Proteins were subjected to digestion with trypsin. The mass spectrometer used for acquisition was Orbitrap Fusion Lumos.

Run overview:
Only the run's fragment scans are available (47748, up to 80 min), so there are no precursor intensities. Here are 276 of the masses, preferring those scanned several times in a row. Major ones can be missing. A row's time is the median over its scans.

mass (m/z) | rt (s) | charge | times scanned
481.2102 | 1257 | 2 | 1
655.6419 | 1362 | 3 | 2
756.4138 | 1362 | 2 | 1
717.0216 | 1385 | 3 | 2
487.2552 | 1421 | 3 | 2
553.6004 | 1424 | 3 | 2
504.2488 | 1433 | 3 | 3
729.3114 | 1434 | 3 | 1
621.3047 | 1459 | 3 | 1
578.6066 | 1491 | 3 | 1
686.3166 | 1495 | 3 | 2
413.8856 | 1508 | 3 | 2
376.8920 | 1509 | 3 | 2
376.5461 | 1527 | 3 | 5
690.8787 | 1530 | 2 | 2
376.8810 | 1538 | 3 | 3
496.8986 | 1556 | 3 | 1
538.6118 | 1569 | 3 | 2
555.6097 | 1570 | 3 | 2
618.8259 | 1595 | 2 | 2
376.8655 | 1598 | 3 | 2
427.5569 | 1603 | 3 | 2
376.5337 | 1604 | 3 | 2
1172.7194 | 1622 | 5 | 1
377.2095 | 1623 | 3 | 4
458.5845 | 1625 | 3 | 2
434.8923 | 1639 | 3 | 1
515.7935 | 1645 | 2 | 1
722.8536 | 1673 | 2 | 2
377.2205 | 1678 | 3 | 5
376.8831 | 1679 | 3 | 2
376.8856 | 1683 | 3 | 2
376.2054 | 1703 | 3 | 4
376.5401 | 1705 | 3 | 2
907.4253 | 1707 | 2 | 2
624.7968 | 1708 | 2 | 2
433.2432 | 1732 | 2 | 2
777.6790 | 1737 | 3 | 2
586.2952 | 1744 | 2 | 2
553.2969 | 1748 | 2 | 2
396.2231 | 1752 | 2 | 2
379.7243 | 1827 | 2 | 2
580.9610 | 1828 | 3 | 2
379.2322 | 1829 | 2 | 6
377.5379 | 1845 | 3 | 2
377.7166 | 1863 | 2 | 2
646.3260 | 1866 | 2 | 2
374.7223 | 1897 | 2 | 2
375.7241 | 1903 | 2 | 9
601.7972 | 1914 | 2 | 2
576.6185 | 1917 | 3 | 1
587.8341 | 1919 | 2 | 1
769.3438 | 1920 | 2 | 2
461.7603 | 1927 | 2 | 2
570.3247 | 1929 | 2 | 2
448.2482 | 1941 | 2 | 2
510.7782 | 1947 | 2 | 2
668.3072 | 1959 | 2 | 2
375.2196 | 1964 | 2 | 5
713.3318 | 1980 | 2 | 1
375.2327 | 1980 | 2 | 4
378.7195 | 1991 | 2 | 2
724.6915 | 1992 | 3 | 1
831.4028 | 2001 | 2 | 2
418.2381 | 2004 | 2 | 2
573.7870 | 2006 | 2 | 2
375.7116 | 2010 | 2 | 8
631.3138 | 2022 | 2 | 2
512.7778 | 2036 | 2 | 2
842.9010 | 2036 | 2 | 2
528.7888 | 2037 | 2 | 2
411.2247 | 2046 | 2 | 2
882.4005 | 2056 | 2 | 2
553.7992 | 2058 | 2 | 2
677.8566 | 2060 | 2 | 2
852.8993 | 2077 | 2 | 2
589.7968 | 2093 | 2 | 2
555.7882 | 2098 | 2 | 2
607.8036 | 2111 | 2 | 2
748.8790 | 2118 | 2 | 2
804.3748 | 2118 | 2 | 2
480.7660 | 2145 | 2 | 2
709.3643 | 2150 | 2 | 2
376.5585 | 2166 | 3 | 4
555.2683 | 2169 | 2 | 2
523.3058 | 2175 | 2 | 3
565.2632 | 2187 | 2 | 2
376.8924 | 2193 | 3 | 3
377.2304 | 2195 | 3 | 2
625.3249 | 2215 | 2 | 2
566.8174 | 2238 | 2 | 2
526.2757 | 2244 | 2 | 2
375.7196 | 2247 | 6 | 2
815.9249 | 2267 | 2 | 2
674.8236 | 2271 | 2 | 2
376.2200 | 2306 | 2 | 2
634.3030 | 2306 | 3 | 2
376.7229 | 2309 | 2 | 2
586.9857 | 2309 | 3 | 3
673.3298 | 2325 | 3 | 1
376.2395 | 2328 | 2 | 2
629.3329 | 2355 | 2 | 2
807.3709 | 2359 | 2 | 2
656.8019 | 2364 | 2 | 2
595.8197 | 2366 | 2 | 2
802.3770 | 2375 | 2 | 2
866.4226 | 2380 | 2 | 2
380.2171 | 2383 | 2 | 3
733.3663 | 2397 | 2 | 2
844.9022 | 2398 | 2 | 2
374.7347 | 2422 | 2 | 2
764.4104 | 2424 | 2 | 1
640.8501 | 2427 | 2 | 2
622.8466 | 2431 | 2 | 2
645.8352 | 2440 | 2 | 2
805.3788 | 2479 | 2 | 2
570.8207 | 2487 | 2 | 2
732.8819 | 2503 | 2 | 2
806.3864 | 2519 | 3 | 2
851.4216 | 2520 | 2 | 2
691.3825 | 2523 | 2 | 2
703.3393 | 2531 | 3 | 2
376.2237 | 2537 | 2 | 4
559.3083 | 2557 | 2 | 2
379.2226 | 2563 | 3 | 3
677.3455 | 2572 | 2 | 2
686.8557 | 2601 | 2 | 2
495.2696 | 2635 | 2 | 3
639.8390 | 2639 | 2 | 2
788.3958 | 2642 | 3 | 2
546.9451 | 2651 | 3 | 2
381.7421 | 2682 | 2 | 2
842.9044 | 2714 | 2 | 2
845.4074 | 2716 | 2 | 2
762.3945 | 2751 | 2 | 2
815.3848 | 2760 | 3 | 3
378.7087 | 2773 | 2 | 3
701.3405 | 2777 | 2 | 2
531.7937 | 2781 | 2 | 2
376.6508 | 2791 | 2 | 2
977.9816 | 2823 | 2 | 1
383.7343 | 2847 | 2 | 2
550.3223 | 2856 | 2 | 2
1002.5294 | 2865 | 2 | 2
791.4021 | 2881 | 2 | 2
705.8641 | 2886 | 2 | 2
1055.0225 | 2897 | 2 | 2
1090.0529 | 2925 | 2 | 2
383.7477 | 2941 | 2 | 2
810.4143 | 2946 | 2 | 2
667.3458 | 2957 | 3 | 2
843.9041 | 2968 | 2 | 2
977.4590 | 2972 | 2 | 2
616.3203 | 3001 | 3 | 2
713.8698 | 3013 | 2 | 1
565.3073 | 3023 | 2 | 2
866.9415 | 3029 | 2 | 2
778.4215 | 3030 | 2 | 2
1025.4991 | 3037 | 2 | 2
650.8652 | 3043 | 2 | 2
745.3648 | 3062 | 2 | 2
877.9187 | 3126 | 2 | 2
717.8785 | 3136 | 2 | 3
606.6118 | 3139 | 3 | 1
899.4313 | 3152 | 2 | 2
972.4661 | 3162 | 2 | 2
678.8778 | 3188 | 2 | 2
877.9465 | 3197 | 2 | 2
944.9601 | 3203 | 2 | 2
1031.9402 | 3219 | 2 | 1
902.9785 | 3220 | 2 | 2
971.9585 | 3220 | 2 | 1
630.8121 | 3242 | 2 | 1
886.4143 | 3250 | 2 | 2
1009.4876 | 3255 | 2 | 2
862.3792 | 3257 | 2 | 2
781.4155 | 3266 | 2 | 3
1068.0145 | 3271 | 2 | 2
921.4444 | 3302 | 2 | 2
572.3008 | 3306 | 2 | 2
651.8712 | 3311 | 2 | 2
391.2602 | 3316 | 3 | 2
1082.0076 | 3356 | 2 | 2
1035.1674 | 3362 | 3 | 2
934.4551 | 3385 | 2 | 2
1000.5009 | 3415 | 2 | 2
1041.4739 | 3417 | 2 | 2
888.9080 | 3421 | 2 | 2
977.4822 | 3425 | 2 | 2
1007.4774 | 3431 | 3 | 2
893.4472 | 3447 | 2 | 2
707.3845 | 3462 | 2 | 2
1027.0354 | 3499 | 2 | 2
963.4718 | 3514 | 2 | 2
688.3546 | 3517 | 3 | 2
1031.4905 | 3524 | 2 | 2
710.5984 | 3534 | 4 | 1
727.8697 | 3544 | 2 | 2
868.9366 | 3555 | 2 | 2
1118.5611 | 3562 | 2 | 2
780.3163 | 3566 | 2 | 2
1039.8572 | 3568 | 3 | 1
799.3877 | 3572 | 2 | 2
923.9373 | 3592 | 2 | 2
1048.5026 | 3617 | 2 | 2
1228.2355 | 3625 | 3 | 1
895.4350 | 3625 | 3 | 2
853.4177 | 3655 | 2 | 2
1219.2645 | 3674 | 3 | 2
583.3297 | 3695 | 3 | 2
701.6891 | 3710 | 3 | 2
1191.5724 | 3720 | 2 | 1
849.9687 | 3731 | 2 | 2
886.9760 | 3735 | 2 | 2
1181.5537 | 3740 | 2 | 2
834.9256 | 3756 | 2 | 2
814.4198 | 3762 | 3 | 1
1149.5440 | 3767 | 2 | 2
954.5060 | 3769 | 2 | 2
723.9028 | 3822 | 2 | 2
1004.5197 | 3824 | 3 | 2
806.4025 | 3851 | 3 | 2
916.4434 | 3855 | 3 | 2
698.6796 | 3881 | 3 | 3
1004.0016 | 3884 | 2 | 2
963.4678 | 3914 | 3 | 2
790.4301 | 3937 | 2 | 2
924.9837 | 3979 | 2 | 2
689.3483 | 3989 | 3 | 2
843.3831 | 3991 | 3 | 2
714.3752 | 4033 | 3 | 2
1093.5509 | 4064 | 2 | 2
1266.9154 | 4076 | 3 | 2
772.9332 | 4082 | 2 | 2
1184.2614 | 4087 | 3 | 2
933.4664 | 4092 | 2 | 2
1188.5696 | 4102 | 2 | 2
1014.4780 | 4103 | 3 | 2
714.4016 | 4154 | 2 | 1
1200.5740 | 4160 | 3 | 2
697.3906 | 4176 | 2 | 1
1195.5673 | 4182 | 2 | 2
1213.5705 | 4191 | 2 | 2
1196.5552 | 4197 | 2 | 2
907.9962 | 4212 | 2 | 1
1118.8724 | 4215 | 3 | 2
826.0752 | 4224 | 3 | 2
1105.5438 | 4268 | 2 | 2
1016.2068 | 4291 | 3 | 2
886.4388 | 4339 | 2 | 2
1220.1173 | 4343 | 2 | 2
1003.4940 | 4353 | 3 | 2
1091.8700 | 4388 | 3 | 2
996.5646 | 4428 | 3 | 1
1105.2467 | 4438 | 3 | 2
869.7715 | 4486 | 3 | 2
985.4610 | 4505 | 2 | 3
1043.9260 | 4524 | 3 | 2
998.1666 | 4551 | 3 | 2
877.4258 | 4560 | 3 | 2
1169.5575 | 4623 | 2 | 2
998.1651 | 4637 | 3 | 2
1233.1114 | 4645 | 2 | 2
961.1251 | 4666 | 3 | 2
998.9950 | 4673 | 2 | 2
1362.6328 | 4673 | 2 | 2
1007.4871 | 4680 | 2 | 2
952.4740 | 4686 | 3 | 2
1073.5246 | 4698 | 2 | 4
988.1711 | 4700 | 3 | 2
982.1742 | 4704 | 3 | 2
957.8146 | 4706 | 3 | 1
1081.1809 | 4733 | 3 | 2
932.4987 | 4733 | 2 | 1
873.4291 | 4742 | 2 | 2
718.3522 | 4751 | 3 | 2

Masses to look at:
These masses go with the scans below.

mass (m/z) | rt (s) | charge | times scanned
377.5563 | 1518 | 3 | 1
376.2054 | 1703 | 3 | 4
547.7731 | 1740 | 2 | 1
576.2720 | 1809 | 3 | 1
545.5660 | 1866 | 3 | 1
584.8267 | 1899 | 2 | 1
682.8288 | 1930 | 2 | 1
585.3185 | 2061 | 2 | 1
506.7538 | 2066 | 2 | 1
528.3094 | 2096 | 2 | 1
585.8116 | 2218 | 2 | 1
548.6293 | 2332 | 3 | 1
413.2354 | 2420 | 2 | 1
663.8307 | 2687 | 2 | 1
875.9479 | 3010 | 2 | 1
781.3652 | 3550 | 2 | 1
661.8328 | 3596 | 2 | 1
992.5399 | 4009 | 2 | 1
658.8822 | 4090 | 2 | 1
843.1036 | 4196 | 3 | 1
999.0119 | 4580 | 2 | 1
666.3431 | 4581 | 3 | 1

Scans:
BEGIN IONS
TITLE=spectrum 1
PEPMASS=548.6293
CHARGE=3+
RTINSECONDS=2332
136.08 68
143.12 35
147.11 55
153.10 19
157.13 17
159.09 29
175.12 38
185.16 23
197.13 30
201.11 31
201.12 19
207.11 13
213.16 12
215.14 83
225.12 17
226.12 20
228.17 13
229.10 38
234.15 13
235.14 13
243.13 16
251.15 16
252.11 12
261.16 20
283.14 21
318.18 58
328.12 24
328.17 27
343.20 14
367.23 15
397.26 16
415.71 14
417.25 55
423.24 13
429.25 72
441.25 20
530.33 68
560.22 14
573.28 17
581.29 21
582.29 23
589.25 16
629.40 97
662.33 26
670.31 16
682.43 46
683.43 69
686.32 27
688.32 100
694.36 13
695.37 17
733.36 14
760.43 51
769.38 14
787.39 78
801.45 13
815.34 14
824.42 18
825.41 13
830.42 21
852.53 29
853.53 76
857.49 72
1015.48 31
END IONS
ID: VKDTEDVPMVLVGNK (prob. 0.99)
Peak identities: y1 at 147.11, y2 at 261.16, y3 at 318.18, y4 at 417.25, y5 at 530.33, y6 at 629.40, y7 at 760.43, y8 at 857.49, y8 2+ at 429.25, b2 at 228.17, b3 at 343.20, b5 at 573.28, b6 at 688.32, b7 at 787.39, b9 at 1015.48, b6-H2O at 670.31, b7-H2O at 769.38, int. VL-CO at 185.16, int. VP at 197.13, int. PM-CO at 201.11, int. VL at 213.16, int. PM at 229.10, int. VPM at 328.17, int. PMVL at 441.25

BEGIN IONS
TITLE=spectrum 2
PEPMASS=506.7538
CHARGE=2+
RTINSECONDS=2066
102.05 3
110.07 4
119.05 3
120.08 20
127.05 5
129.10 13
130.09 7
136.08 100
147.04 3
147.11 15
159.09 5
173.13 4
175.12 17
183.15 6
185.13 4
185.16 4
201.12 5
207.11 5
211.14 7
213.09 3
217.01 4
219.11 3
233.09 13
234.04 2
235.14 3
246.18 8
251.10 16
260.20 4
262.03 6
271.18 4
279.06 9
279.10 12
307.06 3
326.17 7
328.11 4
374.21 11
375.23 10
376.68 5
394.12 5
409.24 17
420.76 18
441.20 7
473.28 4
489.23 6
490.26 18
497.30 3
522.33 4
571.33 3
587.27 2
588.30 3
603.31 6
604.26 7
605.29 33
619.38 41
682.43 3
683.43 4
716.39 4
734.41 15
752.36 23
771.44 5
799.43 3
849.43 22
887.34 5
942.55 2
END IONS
ID: YN[+0.9840]DPIYVK (prob. 0.99)
Peak identities: y1 at 147.11, y2 at 246.18, y3 at 409.24, y4 at 522.33, y5 at 619.38, y6 at 734.41, y7 at 849.43, b2 at 279.10, b3 at 394.12, b5 at 604.26, y1-H2O at 129.10, y1-NH3 at 130.09, y6-H2O at 716.39, a2 at 251.10, int. PI-CO at 183.15, int. PI at 211.14, int. DP at 213.09, int. DPI at 326.17, int. N[+0.9840]DP at 328.11, int. PIY at 374.21, int. N[+0.9840]DPI at 441.20, int. PIYV at 473.28, int. DPIY at 489.23, imm(Y) at 136.08

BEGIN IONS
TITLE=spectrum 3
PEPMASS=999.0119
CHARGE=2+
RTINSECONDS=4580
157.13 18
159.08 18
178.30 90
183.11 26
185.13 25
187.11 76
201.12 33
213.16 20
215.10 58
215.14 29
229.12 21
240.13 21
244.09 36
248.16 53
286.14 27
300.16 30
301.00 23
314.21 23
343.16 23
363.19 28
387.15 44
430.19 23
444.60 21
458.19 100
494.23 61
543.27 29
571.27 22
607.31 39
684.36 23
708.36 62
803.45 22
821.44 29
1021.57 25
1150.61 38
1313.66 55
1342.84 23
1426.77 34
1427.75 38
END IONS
ID: N[+0.9840]VGN[+0.9840]AILYETVLTIMDTK (prob. 0.98)
Peak identities: y2 at 248.16, y3 at 363.19, y4 at 494.23, y5 at 607.31, y6 at 708.36, y7 at 821.44, y9 at 1021.57, y10 at 1150.61, y11 at 1313.66, y12 at 1426.77, b2 at 215.10, b4 at 387.15, b5 at 458.19, b6 at 571.27, b7 at 684.36, a2 at 187.11, a5 at 430.19, int. TV-H2O at 183.11, int. TV at 201.12, int. VL at 213.16, int. LT at 215.14, int. GN[+0.9840]A at 244.09, int. N[+0.9840]AI at 300.16, int. TVL at 314.21, int. VGN[+0.9840]A at 343.16

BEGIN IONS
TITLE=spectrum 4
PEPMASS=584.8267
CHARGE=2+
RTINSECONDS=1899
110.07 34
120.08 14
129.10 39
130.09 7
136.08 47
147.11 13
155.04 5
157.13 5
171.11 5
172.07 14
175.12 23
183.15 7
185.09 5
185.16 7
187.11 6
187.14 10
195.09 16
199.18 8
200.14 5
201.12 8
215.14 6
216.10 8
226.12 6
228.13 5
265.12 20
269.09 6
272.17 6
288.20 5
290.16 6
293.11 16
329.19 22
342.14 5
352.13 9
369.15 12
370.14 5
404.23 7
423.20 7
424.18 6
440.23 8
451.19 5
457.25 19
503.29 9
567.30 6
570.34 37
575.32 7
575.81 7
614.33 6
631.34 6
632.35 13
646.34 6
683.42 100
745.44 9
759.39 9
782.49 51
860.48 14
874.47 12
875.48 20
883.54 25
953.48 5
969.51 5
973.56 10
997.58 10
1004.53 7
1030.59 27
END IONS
ID: GNNTVLLQGPR (prob. 0.99)
Peak identities: y1 at 175.12, y2 at 272.17, y3 at 329.19, y4 at 457.25, y5 at 570.34, y6 at 683.42, y7 at 782.49, y8 at 883.54, y9 at 997.58, b2 at 172.07, y4-NH3 at 440.23, b2-NH3 at 155.04, b3-NH3 at 269.09, b4-H2O at 369.15, b4-NH3 at 370.14, parent-H2O 2+ at 575.81, int. TV at 201.12, int. NT at 216.10

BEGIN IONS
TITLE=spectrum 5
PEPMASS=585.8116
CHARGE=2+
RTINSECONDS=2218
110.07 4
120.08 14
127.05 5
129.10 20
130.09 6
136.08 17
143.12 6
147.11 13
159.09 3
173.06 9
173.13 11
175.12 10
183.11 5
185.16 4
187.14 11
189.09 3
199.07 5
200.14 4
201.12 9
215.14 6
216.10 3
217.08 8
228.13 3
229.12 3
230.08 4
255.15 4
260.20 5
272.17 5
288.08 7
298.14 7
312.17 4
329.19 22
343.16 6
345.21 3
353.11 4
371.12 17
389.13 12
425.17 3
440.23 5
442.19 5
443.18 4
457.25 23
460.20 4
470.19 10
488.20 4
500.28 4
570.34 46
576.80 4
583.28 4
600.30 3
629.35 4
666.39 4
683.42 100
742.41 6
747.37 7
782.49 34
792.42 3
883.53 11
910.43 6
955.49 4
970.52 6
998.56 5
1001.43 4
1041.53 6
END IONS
Relative to scan 4, this peptide measures about 1.97 Da heavier. Shared peaks include scan 4's y1, y2, y3, y4, y5, y6, y7 and y8.
ID: GN[+0.9840]N[+0.9840]TVLLQGPR (prob. 0.98)
Peak identities: y1 at 175.12, y2 at 272.17, y3 at 329.19, y4 at 457.25, y5 at 570.34, y6 at 683.42, y7 at 782.49, y8 at 883.53, y9 at 998.56, b2 at 173.06, b3 at 288.08, b4 at 389.13, b5 at 488.20, y2-NH3 at 255.15, y3-NH3 at 312.17, y4-NH3 at 440.23, y6-NH3 at 666.39, b4-H2O at 371.12, b5-H2O at 470.19, b6-H2O at 583.28, a5 at 460.20, parent-H2O 2+ at 576.80, int. TV-CO at 173.13, int. TV-H2O at 183.11, int. N[+0.9840]T-CO at 189.09, int. N[+0.9840]T-H2O at 199.07, int. TV at 201.12, int. N[+0.9840]T at 217.08

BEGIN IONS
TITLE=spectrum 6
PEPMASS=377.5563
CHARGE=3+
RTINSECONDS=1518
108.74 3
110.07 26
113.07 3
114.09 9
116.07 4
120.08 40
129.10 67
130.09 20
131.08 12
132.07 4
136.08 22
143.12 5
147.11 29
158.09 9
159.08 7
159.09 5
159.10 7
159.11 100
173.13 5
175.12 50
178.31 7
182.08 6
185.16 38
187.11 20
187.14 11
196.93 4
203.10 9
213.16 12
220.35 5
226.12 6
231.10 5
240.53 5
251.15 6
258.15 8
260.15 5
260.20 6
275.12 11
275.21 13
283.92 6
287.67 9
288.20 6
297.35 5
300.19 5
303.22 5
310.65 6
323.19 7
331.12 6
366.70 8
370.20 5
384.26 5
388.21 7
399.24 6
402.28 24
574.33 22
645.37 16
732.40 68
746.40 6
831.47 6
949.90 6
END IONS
ID: SVLVSAGN[+0.9840]VKR (prob. 0.98)
Peak identities: y1 at 175.12, y2 at 303.22, y3 at 402.28, y5 at 574.33, y5 2+ at 287.67, y6 at 645.37, y6 2+ at 323.19, y7 at 732.40, y7 2+ at 366.70, y8 at 831.47, b2 at 187.11, b3 at 300.19, y1-NH3 at 158.09, a2 at 159.11, int. SA-CO at 131.08, int. SA at 159.08, int. VL-CO at 185.16, int. VL at 213.16, int. VSA at 258.15, int. SAGN[+0.9840] at 331.12

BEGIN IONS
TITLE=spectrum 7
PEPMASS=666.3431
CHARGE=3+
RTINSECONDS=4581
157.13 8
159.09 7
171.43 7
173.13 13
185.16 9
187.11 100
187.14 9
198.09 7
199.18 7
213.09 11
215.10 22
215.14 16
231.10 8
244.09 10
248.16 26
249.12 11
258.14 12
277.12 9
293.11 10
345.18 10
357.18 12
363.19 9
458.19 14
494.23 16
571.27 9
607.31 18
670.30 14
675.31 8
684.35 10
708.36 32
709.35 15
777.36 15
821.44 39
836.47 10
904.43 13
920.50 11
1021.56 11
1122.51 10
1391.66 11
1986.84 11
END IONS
Same neutral mass as scan 3, at another charge and at about the same time. Recurring here: scan 3's b7, y2, y3, y4, y5, y6, y7 and y9.
ID: N[+0.9840]VGN[+0.9840]AILYETVLTIMDTK (prob. 0.98)
Peak identities: y2 at 248.16, y3 at 363.19, y4 at 494.23, y5 at 607.31, y6 at 708.36, y7 at 821.44, y8 at 920.50, y9 at 1021.56, b2 at 215.10, b5 at 458.19, b6 at 571.27, b7 at 684.35, a2 at 187.11, int. LT-CO at 187.14, int. ET-H2O at 213.09, int. LT at 215.14, int. ET at 231.10, int. GN[+0.9840]A at 244.09, int. YE at 293.11, int. GN[+0.9840]AI at 357.18

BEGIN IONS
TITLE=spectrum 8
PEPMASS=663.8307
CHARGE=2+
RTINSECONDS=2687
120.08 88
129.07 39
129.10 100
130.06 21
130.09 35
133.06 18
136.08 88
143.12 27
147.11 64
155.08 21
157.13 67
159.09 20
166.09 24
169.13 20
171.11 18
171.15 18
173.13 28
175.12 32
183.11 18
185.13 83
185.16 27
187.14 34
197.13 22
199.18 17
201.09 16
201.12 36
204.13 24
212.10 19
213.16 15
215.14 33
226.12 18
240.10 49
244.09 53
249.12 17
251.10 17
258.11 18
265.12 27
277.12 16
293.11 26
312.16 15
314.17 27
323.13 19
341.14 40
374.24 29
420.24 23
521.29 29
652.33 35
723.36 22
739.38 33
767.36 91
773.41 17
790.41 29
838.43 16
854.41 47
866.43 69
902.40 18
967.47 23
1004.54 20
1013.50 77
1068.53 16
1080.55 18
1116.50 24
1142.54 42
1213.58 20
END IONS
ID: LAEFVDMTSSVK (prob. 0.90)
Peak identities: y1 at 147.11, y4 at 420.24, y6 at 652.33, y7 at 767.36, y8 at 866.43, y9 at 1013.50, y10 at 1142.54, y11 at 1213.58, b2 at 185.13, b3 at 314.17, y1-H2O at 129.10, y1-NH3 at 130.09, a2 at 157.13, imm(F) at 120.08

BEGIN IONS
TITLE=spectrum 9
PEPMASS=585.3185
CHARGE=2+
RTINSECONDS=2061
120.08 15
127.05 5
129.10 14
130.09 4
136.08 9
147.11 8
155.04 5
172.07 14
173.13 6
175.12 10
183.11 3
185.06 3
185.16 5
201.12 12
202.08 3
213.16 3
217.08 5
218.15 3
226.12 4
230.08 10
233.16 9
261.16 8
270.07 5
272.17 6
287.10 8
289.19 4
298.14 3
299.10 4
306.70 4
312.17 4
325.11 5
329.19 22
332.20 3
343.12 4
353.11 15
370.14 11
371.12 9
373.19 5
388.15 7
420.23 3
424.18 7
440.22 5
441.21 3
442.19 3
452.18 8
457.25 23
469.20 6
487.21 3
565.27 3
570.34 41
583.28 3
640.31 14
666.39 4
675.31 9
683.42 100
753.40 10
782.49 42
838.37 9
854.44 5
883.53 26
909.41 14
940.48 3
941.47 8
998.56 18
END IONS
Compared with scan 5, the neutral mass is about 0.99 Da lighter. The peaks in common include scan 5's y2, y3, y4, y5, y6, y7, y8 and y9. Moved by the same mass: that scan's b2 to 172.07, b3 to 287.10, b4 to 388.15, b5 to 487.21.
ID: GNN[+0.9840]TVLLQGPR (prob. 0.99)
Peak identities: y1 at 175.12, y2 at 272.17, y3 at 329.19, y4 at 457.25, y5 at 570.34, y6 at 683.42, y7 at 782.49, y8 at 883.53, y9 at 998.56, b2 at 172.07, b3 at 287.10, b4 at 388.15, b5 at 487.21, y3-NH3 at 312.17, y4-NH3 at 440.22, y6-NH3 at 666.39, b2-NH3 at 155.04, b3-NH3 at 270.07, b4-H2O at 370.14, b4-NH3 at 371.12, b5-H2O at 469.20, int. TV-CO at 173.13, int. TV-H2O at 183.11, int. VL-CO at 185.16, int. TV at 201.12, int. NN[+0.9840]-CO at 202.08, int. VL at 213.16, int. N[+0.9840]T at 217.08, int. NN[+0.9840] at 230.08

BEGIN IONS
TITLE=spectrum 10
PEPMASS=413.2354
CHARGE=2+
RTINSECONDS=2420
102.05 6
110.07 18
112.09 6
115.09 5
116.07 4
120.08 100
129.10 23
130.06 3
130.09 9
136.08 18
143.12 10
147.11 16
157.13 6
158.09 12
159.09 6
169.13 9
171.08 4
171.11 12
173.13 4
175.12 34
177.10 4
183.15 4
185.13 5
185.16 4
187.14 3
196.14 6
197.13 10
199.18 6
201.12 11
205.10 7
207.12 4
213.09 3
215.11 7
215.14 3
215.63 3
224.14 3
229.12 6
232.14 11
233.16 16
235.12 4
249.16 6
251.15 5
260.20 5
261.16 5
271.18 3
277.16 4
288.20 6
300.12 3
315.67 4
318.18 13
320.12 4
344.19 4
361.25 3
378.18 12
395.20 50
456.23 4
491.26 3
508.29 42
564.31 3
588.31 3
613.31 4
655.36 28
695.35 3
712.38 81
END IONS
ID: LGFLYGR (prob. 0.95)
Peak identities: y1 at 175.12, y2 at 232.14, y3 at 395.20, y4 at 508.29, y5 at 655.36, y6 at 712.38, b2 at 171.11, b3 at 318.18, y1-NH3 at 158.09, y2-NH3 at 215.11, y3-NH3 at 378.18, y4-NH3 at 491.26, y6-NH3 at 695.35, a2 at 143.12, int. GF-CO at 177.10, int. GF at 205.10, int. FL-CO at 233.16, int. LY-CO at 249.16, int. FL at 261.16, int. LY at 277.16, imm(R-NH3) at 112.09, imm(F) at 120.08, imm(Y) at 136.08

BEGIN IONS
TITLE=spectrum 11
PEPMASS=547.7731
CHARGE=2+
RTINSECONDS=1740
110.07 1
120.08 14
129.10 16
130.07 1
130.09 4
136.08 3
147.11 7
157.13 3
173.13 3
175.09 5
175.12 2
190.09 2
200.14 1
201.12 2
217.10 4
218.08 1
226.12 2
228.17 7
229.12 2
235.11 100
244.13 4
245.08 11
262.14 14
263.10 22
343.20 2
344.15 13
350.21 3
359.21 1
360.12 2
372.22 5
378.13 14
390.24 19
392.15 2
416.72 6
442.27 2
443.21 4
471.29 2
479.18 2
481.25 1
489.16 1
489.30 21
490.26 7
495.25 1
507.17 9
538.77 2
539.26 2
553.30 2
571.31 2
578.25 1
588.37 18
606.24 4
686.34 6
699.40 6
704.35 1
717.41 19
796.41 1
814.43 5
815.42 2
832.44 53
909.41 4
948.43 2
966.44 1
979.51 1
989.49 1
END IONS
ID: N[+0.9840]FDEVVKDK (prob. 0.99)
Peak identities: y1 at 147.11, y2 at 262.14, y3 at 390.24, y4 at 489.30, y5 at 588.37, y6 at 717.41, y6 2+ at 359.21, y7 at 832.44, y7 2+ at 416.72, y8 at 979.51, y8 2+ at 490.26, b2 at 263.10, b3 at 378.13, b4 at 507.17, b5 at 606.24, b8 at 948.43, y1-H2O at 129.10, y1-NH3 at 130.09, y2-H2O at 244.13, y3-H2O at 372.22, y4-H2O at 471.29, y6-H2O at 699.40, y6-H2O 2+ at 350.21, y7-H2O at 814.43, y7-NH3 at 815.42, y8-H2O 2+ at 481.25, b3-H2O at 360.12, b4-H2O at 489.16, a2 at 235.11, a4 at 479.18, a5 at 578.25, parent-H2O 2+ at 538.77, parent-NH3 2+ at 539.26, int. EV-CO at 201.12, int. VK at 228.17, int. EV at 229.12, int. DE at 245.08, int. VKD at 343.20, int. DEV at 344.15, int. FDE at 392.15, int. VVKD at 442.27, int. DEVV at 443.21, imm(F) at 120.08

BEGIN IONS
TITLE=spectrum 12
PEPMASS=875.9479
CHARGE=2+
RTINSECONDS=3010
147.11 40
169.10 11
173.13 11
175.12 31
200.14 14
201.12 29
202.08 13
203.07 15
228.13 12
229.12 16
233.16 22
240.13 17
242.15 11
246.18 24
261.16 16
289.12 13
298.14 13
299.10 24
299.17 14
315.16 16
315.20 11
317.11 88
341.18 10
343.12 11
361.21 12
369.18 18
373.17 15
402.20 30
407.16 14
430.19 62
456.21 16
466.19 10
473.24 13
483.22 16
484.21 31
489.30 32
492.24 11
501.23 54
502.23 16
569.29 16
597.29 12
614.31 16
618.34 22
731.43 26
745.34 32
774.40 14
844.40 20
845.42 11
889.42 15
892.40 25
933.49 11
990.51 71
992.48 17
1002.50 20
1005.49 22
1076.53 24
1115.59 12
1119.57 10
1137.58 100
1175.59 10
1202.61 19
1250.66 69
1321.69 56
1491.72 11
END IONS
ID: DSNLALFGSDLEKN[+0.9840]VK (prob. 0.99)
Peak identities: y1 at 147.11, y2 at 246.18, y3 at 361.21, y4 at 489.30, y5 at 618.34, y6 at 731.43, y8 at 933.49, y9 at 990.51, y10 at 1137.58, y10 2+ at 569.29, y11 at 1250.66, y12 at 1321.69, b2 at 203.07, b3 at 317.11, b4 at 430.19, b5 at 501.23, b6 at 614.31, y10-H2O at 1119.57, b3-H2O at 299.10, b5-H2O at 483.22, b5-NH3 at 484.21, b6-NH3 at 597.29, a3 at 289.12, a4 at 402.20, int. NL-CO at 200.14, int. DL-CO at 201.12, int. SN at 202.08, int. NL at 228.13, int. DL at 229.12, int. LF-CO at 233.16, int. LF at 261.16, int. NLA at 299.17, int. SNL at 315.16, int. EKN[+0.9840] at 373.17

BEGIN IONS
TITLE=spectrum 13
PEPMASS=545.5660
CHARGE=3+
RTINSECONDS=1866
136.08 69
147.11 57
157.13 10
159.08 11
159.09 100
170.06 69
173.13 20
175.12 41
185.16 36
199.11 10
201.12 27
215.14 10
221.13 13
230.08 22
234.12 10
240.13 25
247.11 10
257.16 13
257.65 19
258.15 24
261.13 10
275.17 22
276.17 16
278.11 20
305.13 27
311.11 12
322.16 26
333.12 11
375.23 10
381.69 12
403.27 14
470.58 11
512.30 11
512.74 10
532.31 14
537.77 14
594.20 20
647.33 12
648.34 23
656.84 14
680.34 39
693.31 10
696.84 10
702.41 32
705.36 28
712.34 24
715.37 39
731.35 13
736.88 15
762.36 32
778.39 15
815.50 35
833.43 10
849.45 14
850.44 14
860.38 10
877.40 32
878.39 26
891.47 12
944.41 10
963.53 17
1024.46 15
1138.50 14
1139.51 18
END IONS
ID: WYM[+15.9949]NFDDDEKQK (prob. 0.99)
Peak identities: y1 at 147.11, y2 at 275.17, y3 at 403.27, y4 at 532.31, y5 at 647.33, y6 at 762.36, y6 2+ at 381.69, y7 at 877.40, y8 at 1024.46, y8 2+ at 512.74, y9 at 1138.50, y2-H2O at 257.16, y2-NH3 at 258.15, y4-H2O 2+ at 257.65, b4-NH3 at 594.20, a2 at 322.16, imm(Y) at 136.08, imm(W) at 159.09, y9 13C at 1139.51

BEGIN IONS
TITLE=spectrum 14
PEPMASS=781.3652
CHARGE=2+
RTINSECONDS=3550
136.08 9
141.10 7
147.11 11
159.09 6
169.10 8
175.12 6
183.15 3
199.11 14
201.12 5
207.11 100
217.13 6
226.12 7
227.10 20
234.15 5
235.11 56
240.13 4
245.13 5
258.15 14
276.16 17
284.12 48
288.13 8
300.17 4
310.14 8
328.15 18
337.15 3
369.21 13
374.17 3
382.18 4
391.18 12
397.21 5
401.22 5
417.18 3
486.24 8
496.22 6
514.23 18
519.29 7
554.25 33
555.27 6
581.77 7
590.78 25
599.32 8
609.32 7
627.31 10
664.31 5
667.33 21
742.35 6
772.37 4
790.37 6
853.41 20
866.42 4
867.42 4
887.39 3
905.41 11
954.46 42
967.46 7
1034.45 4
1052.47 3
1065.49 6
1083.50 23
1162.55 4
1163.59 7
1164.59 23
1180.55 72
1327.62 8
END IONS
ID: SFFPETWIYDEK (prob. 0.99)
Peak identities: y1 at 147.11, y2 at 276.16, y3 at 391.18, y4 at 554.25, y5 at 667.33, y6 at 853.41, y7 at 954.46, y8 at 1083.50, y9 at 1180.55, y9 2+ at 590.78, y10 at 1327.62, y10 2+ at 664.31, b2 at 235.11, b3 at 382.18, y2-H2O at 258.15, y8-H2O at 1065.49, y9-H2O at 1162.55, y9-H2O 2+ at 581.77, a2 at 207.11, parent-H2O 2+ at 772.37, int. PE-CO at 199.11, int. FP-CO at 217.13, int. PE at 227.10, int. FP at 245.13, int. TW at 288.13, int. WI at 300.17, int. PET-H2O at 310.14, int. PET at 328.15, int. FPE at 374.17, int. TWI at 401.22, int. ETW at 417.18, int. PETW at 514.23, int. PETWI at 627.31, imm(Y) at 136.08, imm(W) at 159.09

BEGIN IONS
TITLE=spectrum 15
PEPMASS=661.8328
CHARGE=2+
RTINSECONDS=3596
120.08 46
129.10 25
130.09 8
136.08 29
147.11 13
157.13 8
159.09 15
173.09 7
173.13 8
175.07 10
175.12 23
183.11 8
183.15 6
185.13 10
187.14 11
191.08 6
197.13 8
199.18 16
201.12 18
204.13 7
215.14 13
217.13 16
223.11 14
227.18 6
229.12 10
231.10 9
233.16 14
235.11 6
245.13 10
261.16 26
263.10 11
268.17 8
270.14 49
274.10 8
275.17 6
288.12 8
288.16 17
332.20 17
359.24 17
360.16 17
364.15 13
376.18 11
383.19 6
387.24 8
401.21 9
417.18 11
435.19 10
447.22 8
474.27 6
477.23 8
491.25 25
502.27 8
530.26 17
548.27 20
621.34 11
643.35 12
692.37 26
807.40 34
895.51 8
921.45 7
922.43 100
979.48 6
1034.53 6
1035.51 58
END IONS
ID: SSLIDDAFN[+0.9840]LAR (prob. 0.99)
Peak identities: y1 at 175.12, y3 at 359.24, y4 at 474.27, y5 at 621.34, y6 at 692.37, y7 at 807.40, y8 at 922.43, y9 at 1035.51, b2 at 175.07, b3 at 288.16, b3-H2O at 270.14, int. FN[+0.9840]L at 376.18, int. AFN[+0.9840]L at 447.22, imm(F) at 120.08

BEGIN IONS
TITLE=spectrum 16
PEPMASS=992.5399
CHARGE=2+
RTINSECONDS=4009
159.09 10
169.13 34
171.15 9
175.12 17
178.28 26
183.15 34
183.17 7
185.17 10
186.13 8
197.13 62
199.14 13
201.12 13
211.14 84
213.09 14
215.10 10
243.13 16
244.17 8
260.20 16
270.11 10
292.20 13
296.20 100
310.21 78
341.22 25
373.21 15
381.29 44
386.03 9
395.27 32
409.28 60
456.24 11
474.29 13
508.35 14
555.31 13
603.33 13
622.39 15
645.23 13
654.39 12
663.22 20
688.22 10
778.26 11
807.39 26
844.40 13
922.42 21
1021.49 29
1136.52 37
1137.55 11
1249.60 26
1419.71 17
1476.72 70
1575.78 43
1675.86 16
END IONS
ID: LPVVVGGLLDVDCSEDIIK (prob. 0.99)
Peak identities: y2 at 260.20, y7 at 807.39, y8 at 922.42, y9 at 1021.49, y10 at 1136.52, y11 at 1249.60, y13 at 1419.71, y14 at 1476.72, y15 at 1575.78, b2 at 211.14, b3 at 310.21, b4 at 409.28, b5 at 508.35, b7 at 622.39, b3-H2O at 292.20, a2 at 183.15, a4 at 381.29, int. PV-CO at 169.13, int. VV-CO at 171.15, int. PV at 197.13, int. VV at 199.14, int. DV at 215.10, int. PVV at 296.20, int. GGLL at 341.22, int. PVVV at 395.27

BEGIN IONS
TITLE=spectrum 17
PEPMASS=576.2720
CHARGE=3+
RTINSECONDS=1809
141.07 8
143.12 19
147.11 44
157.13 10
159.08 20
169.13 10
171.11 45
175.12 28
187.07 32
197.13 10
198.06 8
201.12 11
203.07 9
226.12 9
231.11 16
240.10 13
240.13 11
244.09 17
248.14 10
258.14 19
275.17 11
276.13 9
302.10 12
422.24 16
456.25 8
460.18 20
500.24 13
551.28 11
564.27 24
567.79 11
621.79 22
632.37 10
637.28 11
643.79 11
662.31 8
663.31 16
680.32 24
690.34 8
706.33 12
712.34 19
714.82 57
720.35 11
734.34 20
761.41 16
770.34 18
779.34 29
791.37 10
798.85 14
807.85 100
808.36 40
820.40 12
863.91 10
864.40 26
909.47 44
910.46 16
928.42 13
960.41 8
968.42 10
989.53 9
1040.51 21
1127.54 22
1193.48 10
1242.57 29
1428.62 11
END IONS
ID: LGEGE[+14.0157]GNM[+15.9949]TKEEFQK (prob. 0.45); else LGE[+14.0157]GEGNM[+15.9949]TKEEFQK (prob. 0.40)
Positional isomers that this scan does not fully resolve.
Peak identities, assuming the first: y1 at 147.11, y2 at 275.17, y3 at 422.24, y4 at 551.28, y5 at 680.32, y7 at 909.47, b2 at 171.11, y2-NH3 at 258.14, y5-H2O at 662.31, y13-NH3 2+ at 770.34, y14-NH3 2+ at 798.85, a2 at 143.12, parent 2+ at 863.91, int. GEG at 244.09

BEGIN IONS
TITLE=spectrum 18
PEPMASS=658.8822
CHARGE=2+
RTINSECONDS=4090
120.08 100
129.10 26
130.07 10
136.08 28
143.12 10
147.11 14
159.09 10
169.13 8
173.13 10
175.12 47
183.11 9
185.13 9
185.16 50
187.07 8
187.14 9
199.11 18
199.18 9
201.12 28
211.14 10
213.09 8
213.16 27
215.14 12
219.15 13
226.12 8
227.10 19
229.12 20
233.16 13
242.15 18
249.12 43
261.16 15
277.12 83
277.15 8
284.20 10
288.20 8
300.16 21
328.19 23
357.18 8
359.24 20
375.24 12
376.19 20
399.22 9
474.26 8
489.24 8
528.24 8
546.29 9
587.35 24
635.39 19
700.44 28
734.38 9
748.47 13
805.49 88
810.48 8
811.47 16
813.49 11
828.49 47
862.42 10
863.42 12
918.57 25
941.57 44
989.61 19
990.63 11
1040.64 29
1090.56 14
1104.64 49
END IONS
ID: FEVLQLLDIAR (prob. 0.99)
Peak identities: y1 at 175.12, y3 at 359.24, y4 at 474.26, y5 at 587.35, y6 at 700.44, y7 at 828.49, y8 at 941.57, y9 at 1040.64, b2 at 277.12, b3 at 376.19, y7-H2O at 810.48, y7-NH3 at 811.47, a2 at 249.12, int. DIA at 300.16, imm(F) at 120.08

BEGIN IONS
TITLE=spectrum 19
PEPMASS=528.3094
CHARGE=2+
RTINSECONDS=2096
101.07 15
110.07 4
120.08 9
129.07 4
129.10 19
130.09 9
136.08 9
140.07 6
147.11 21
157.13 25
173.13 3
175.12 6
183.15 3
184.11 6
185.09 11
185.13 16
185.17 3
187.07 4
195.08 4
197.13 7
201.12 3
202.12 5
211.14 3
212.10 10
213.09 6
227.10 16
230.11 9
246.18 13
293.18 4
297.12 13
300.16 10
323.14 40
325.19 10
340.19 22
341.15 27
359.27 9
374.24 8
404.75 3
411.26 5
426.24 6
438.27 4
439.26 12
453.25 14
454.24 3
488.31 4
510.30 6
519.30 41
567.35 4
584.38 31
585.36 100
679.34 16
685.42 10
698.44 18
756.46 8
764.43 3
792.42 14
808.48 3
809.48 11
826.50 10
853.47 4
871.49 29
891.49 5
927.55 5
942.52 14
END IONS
ID: LADATPINIK (prob. 0.99)
Peak identities: y1 at 147.11, y3 at 374.24, y5 at 584.38, y6 at 685.42, y7 at 756.46, y8 at 871.49, y9 at 942.52, b2 at 185.13, b3 at 300.16, y1-H2O at 129.10, y1-NH3 at 130.09, y5-NH3 at 567.35, y8-H2O at 853.47, b9-H2O at 891.49, a2 at 157.13, parent-H2O 2+ at 519.30, int. PIN at 325.19, int. TPIN at 426.24, int. PINI at 438.27

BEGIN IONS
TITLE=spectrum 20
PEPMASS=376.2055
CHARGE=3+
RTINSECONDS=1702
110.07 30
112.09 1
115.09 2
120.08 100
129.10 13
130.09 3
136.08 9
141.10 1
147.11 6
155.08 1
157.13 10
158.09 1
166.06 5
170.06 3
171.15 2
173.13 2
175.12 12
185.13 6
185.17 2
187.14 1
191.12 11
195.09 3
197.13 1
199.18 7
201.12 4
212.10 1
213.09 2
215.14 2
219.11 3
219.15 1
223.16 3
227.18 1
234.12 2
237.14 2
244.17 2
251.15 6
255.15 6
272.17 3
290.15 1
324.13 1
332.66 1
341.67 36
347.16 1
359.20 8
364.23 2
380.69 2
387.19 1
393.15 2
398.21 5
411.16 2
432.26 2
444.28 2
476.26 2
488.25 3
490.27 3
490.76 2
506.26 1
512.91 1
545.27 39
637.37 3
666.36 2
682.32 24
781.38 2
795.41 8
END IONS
ID: FAIIHGESPR (prob. 0.99)
Peak identities: y1 at 175.12, y2 at 272.17, y3 at 359.20, y4 at 488.25, y5 at 545.27, y6 at 682.32, y6 2+ at 341.67, y7 at 795.41, y7 2+ at 398.21, y9 2+ at 490.27, b2 at 219.11, y1-NH3 at 158.09, y2-NH3 at 255.15, y6-H2O 2+ at 332.66, a2 at 191.12, int. AI-CO at 157.13, int. AI at 185.13, int. HG at 195.09, int. II-CO at 199.18, int. IH-CO at 223.16, int. II at 227.18, int. IH at 251.15, int. HGE at 324.13, int. IIH at 364.23, int. HGES at 411.16, imm(H) at 110.07, imm(R-NH3) at 112.09, imm(F) at 120.08

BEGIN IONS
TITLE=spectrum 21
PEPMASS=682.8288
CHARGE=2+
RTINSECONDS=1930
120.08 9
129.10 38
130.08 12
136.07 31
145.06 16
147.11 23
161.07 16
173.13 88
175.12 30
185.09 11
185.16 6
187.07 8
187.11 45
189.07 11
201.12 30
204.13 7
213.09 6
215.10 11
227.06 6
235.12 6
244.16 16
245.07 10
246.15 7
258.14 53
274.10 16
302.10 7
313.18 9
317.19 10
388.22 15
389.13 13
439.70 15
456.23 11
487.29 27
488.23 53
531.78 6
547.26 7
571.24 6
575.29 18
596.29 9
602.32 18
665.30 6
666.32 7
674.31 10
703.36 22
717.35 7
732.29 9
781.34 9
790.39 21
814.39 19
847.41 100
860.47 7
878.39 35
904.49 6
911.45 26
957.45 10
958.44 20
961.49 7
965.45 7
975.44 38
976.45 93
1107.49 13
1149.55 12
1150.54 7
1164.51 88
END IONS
ID: SIGMEGSTDVAAAR (prob. 0.99)
Peak identities: y1 at 175.12, y2 at 246.15, y3 at 317.19, y4 at 388.22, y5 at 487.29, y6 at 602.32, y7 at 703.36, y8 at 790.39, y9 at 847.41, y10 at 976.45, y11 at 1107.49, y12 at 1164.51, b2 at 201.12, b3 at 258.14, y10-H2O at 958.44, a2 at 173.13, parent-NH3 2+ at 674.31, int. GS at 145.06, int. GM-CO at 161.07, int. EG at 187.07, int. DV-CO at 187.11, int. GM at 189.07, int. DV at 215.10, int. EGS at 274.10, int. VAAA at 313.18

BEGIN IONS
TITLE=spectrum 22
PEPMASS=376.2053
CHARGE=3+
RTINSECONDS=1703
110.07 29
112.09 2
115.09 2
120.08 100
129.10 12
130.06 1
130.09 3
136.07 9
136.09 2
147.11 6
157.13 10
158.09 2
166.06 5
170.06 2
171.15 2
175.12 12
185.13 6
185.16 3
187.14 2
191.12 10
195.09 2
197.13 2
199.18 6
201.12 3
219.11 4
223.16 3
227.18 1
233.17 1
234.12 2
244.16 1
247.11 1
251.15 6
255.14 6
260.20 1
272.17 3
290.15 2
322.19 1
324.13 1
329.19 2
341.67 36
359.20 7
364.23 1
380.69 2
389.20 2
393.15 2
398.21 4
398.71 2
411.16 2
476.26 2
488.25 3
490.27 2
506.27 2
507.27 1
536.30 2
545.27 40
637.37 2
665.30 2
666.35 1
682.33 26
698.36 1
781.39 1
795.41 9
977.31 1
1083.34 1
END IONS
The same precursor as scan 20 and at about the same time. Recurring here: scan 20's y3, y4, y5, y6, y6 2+, y7, y7 2+ and y9 2+.
ID: FAIIHGESPR (prob. 0.99)
Peak identities: y1 at 175.12, y2 at 272.17, y3 at 359.20, y4 at 488.25, y5 at 545.27, y6 at 682.33, y6 2+ at 341.67, y7 at 795.41, y7 2+ at 398.21, y9 2+ at 490.27, b2 at 219.11, y1-NH3 at 158.09, y2-NH3 at 255.14, y6-NH3 at 665.30, y7-H2O 2+ at 389.20, a2 at 191.12, int. AI-CO at 157.13, int. AI at 185.13, int. HG at 195.09, int. II-CO at 199.18, int. IH-CO at 223.16, int. II at 227.18, int. IH at 251.15, int. HGE at 324.13, int. IIH at 364.23, imm(H) at 110.07, imm(R-NH3) at 112.09, imm(F) at 120.08

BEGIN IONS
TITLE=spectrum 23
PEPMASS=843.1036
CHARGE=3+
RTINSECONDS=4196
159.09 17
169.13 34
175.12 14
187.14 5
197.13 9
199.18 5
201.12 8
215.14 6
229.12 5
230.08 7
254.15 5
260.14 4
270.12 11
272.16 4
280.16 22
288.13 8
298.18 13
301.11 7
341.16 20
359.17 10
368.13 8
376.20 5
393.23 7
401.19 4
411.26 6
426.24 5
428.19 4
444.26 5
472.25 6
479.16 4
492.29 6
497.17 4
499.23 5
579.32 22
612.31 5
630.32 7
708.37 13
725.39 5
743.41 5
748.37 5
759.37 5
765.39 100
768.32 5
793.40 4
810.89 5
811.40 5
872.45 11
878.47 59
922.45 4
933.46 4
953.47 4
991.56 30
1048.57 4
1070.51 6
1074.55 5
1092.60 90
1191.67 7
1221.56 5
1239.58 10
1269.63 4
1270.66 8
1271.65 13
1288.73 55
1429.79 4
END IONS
ID: WTAISALEYGM[+15.9949]PVTLIGESVFAR (prob. 0.99)
Peak identities: y1 at 175.12, y3 at 393.23, y4 at 492.29, y5 at 579.32, y6 at 708.37, y7 at 765.39, y8 at 878.47, y9 at 991.56, y10 at 1092.60, y11 at 1191.67, y12 at 1288.73, b2 at 288.13, b3 at 359.17, b4 at 472.25, b6 at 630.32, b7 at 743.41, b8 at 872.45, b11 at 1239.58, y3-NH3 at 376.20, y7-NH3 at 748.37, b2-H2O at 270.12, b3-H2O at 341.16, b6-H2O at 612.31, b7-H2O at 725.39, b11-H2O at 1221.56, a2 at 260.14, int. PV-CO at 169.13, int. TL-CO at 187.14, int. PV at 197.13, int. IS at 201.12, int. TL at 215.14, int. AIS-H2O at 254.15, int. AIS at 272.16, int. PVT-H2O at 280.16, int. PVT at 298.18, int. YGM[+15.9949] at 368.13, int. PVTL at 411.26, int. EYGM[+15.9949] at 497.17, imm(W) at 159.09

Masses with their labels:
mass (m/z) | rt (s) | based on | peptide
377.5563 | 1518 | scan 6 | SVLVSAGN[+0.9840]VKR
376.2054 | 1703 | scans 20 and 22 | FAIIHGESPR
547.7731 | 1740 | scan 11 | N[+0.9840]FDEVVKDK
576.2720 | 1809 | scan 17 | LGEGE[+14.0157]GNM[+15.9949]TKEEFQK (site uncertain)
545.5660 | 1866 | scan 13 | WYM[+15.9949]NFDDDEKQK
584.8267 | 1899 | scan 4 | GNNTVLLQGPR
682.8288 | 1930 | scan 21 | SIGMEGSTDVAAAR
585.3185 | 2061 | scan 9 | GNN[+0.9840]TVLLQGPR
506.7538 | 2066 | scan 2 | YN[+0.9840]DPIYVK
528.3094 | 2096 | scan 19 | LADATPINIK
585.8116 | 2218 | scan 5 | GN[+0.9840]N[+0.9840]TVLLQGPR
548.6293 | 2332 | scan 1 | VKDTEDVPMVLVGNK
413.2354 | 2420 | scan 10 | LGFLYGR
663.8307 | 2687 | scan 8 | LAEFVDMTSSVK
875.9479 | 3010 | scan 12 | DSNLALFGSDLEKN[+0.9840]VK
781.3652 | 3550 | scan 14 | SFFPETWIYDEK
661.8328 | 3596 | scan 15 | SSLIDDAFN[+0.9840]LAR
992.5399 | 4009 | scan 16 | LPVVVGGLLDVDCSEDIIK
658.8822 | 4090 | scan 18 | FEVLQLLDIAR
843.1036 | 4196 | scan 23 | WTAISALEYGM[+15.9949]PVTLIGESVFAR
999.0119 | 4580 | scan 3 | N[+0.9840]VGN[+0.9840]AILYETVLTIMDTK
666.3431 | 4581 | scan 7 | N[+0.9840]VGN[+0.9840]AILYETVLTIMDTK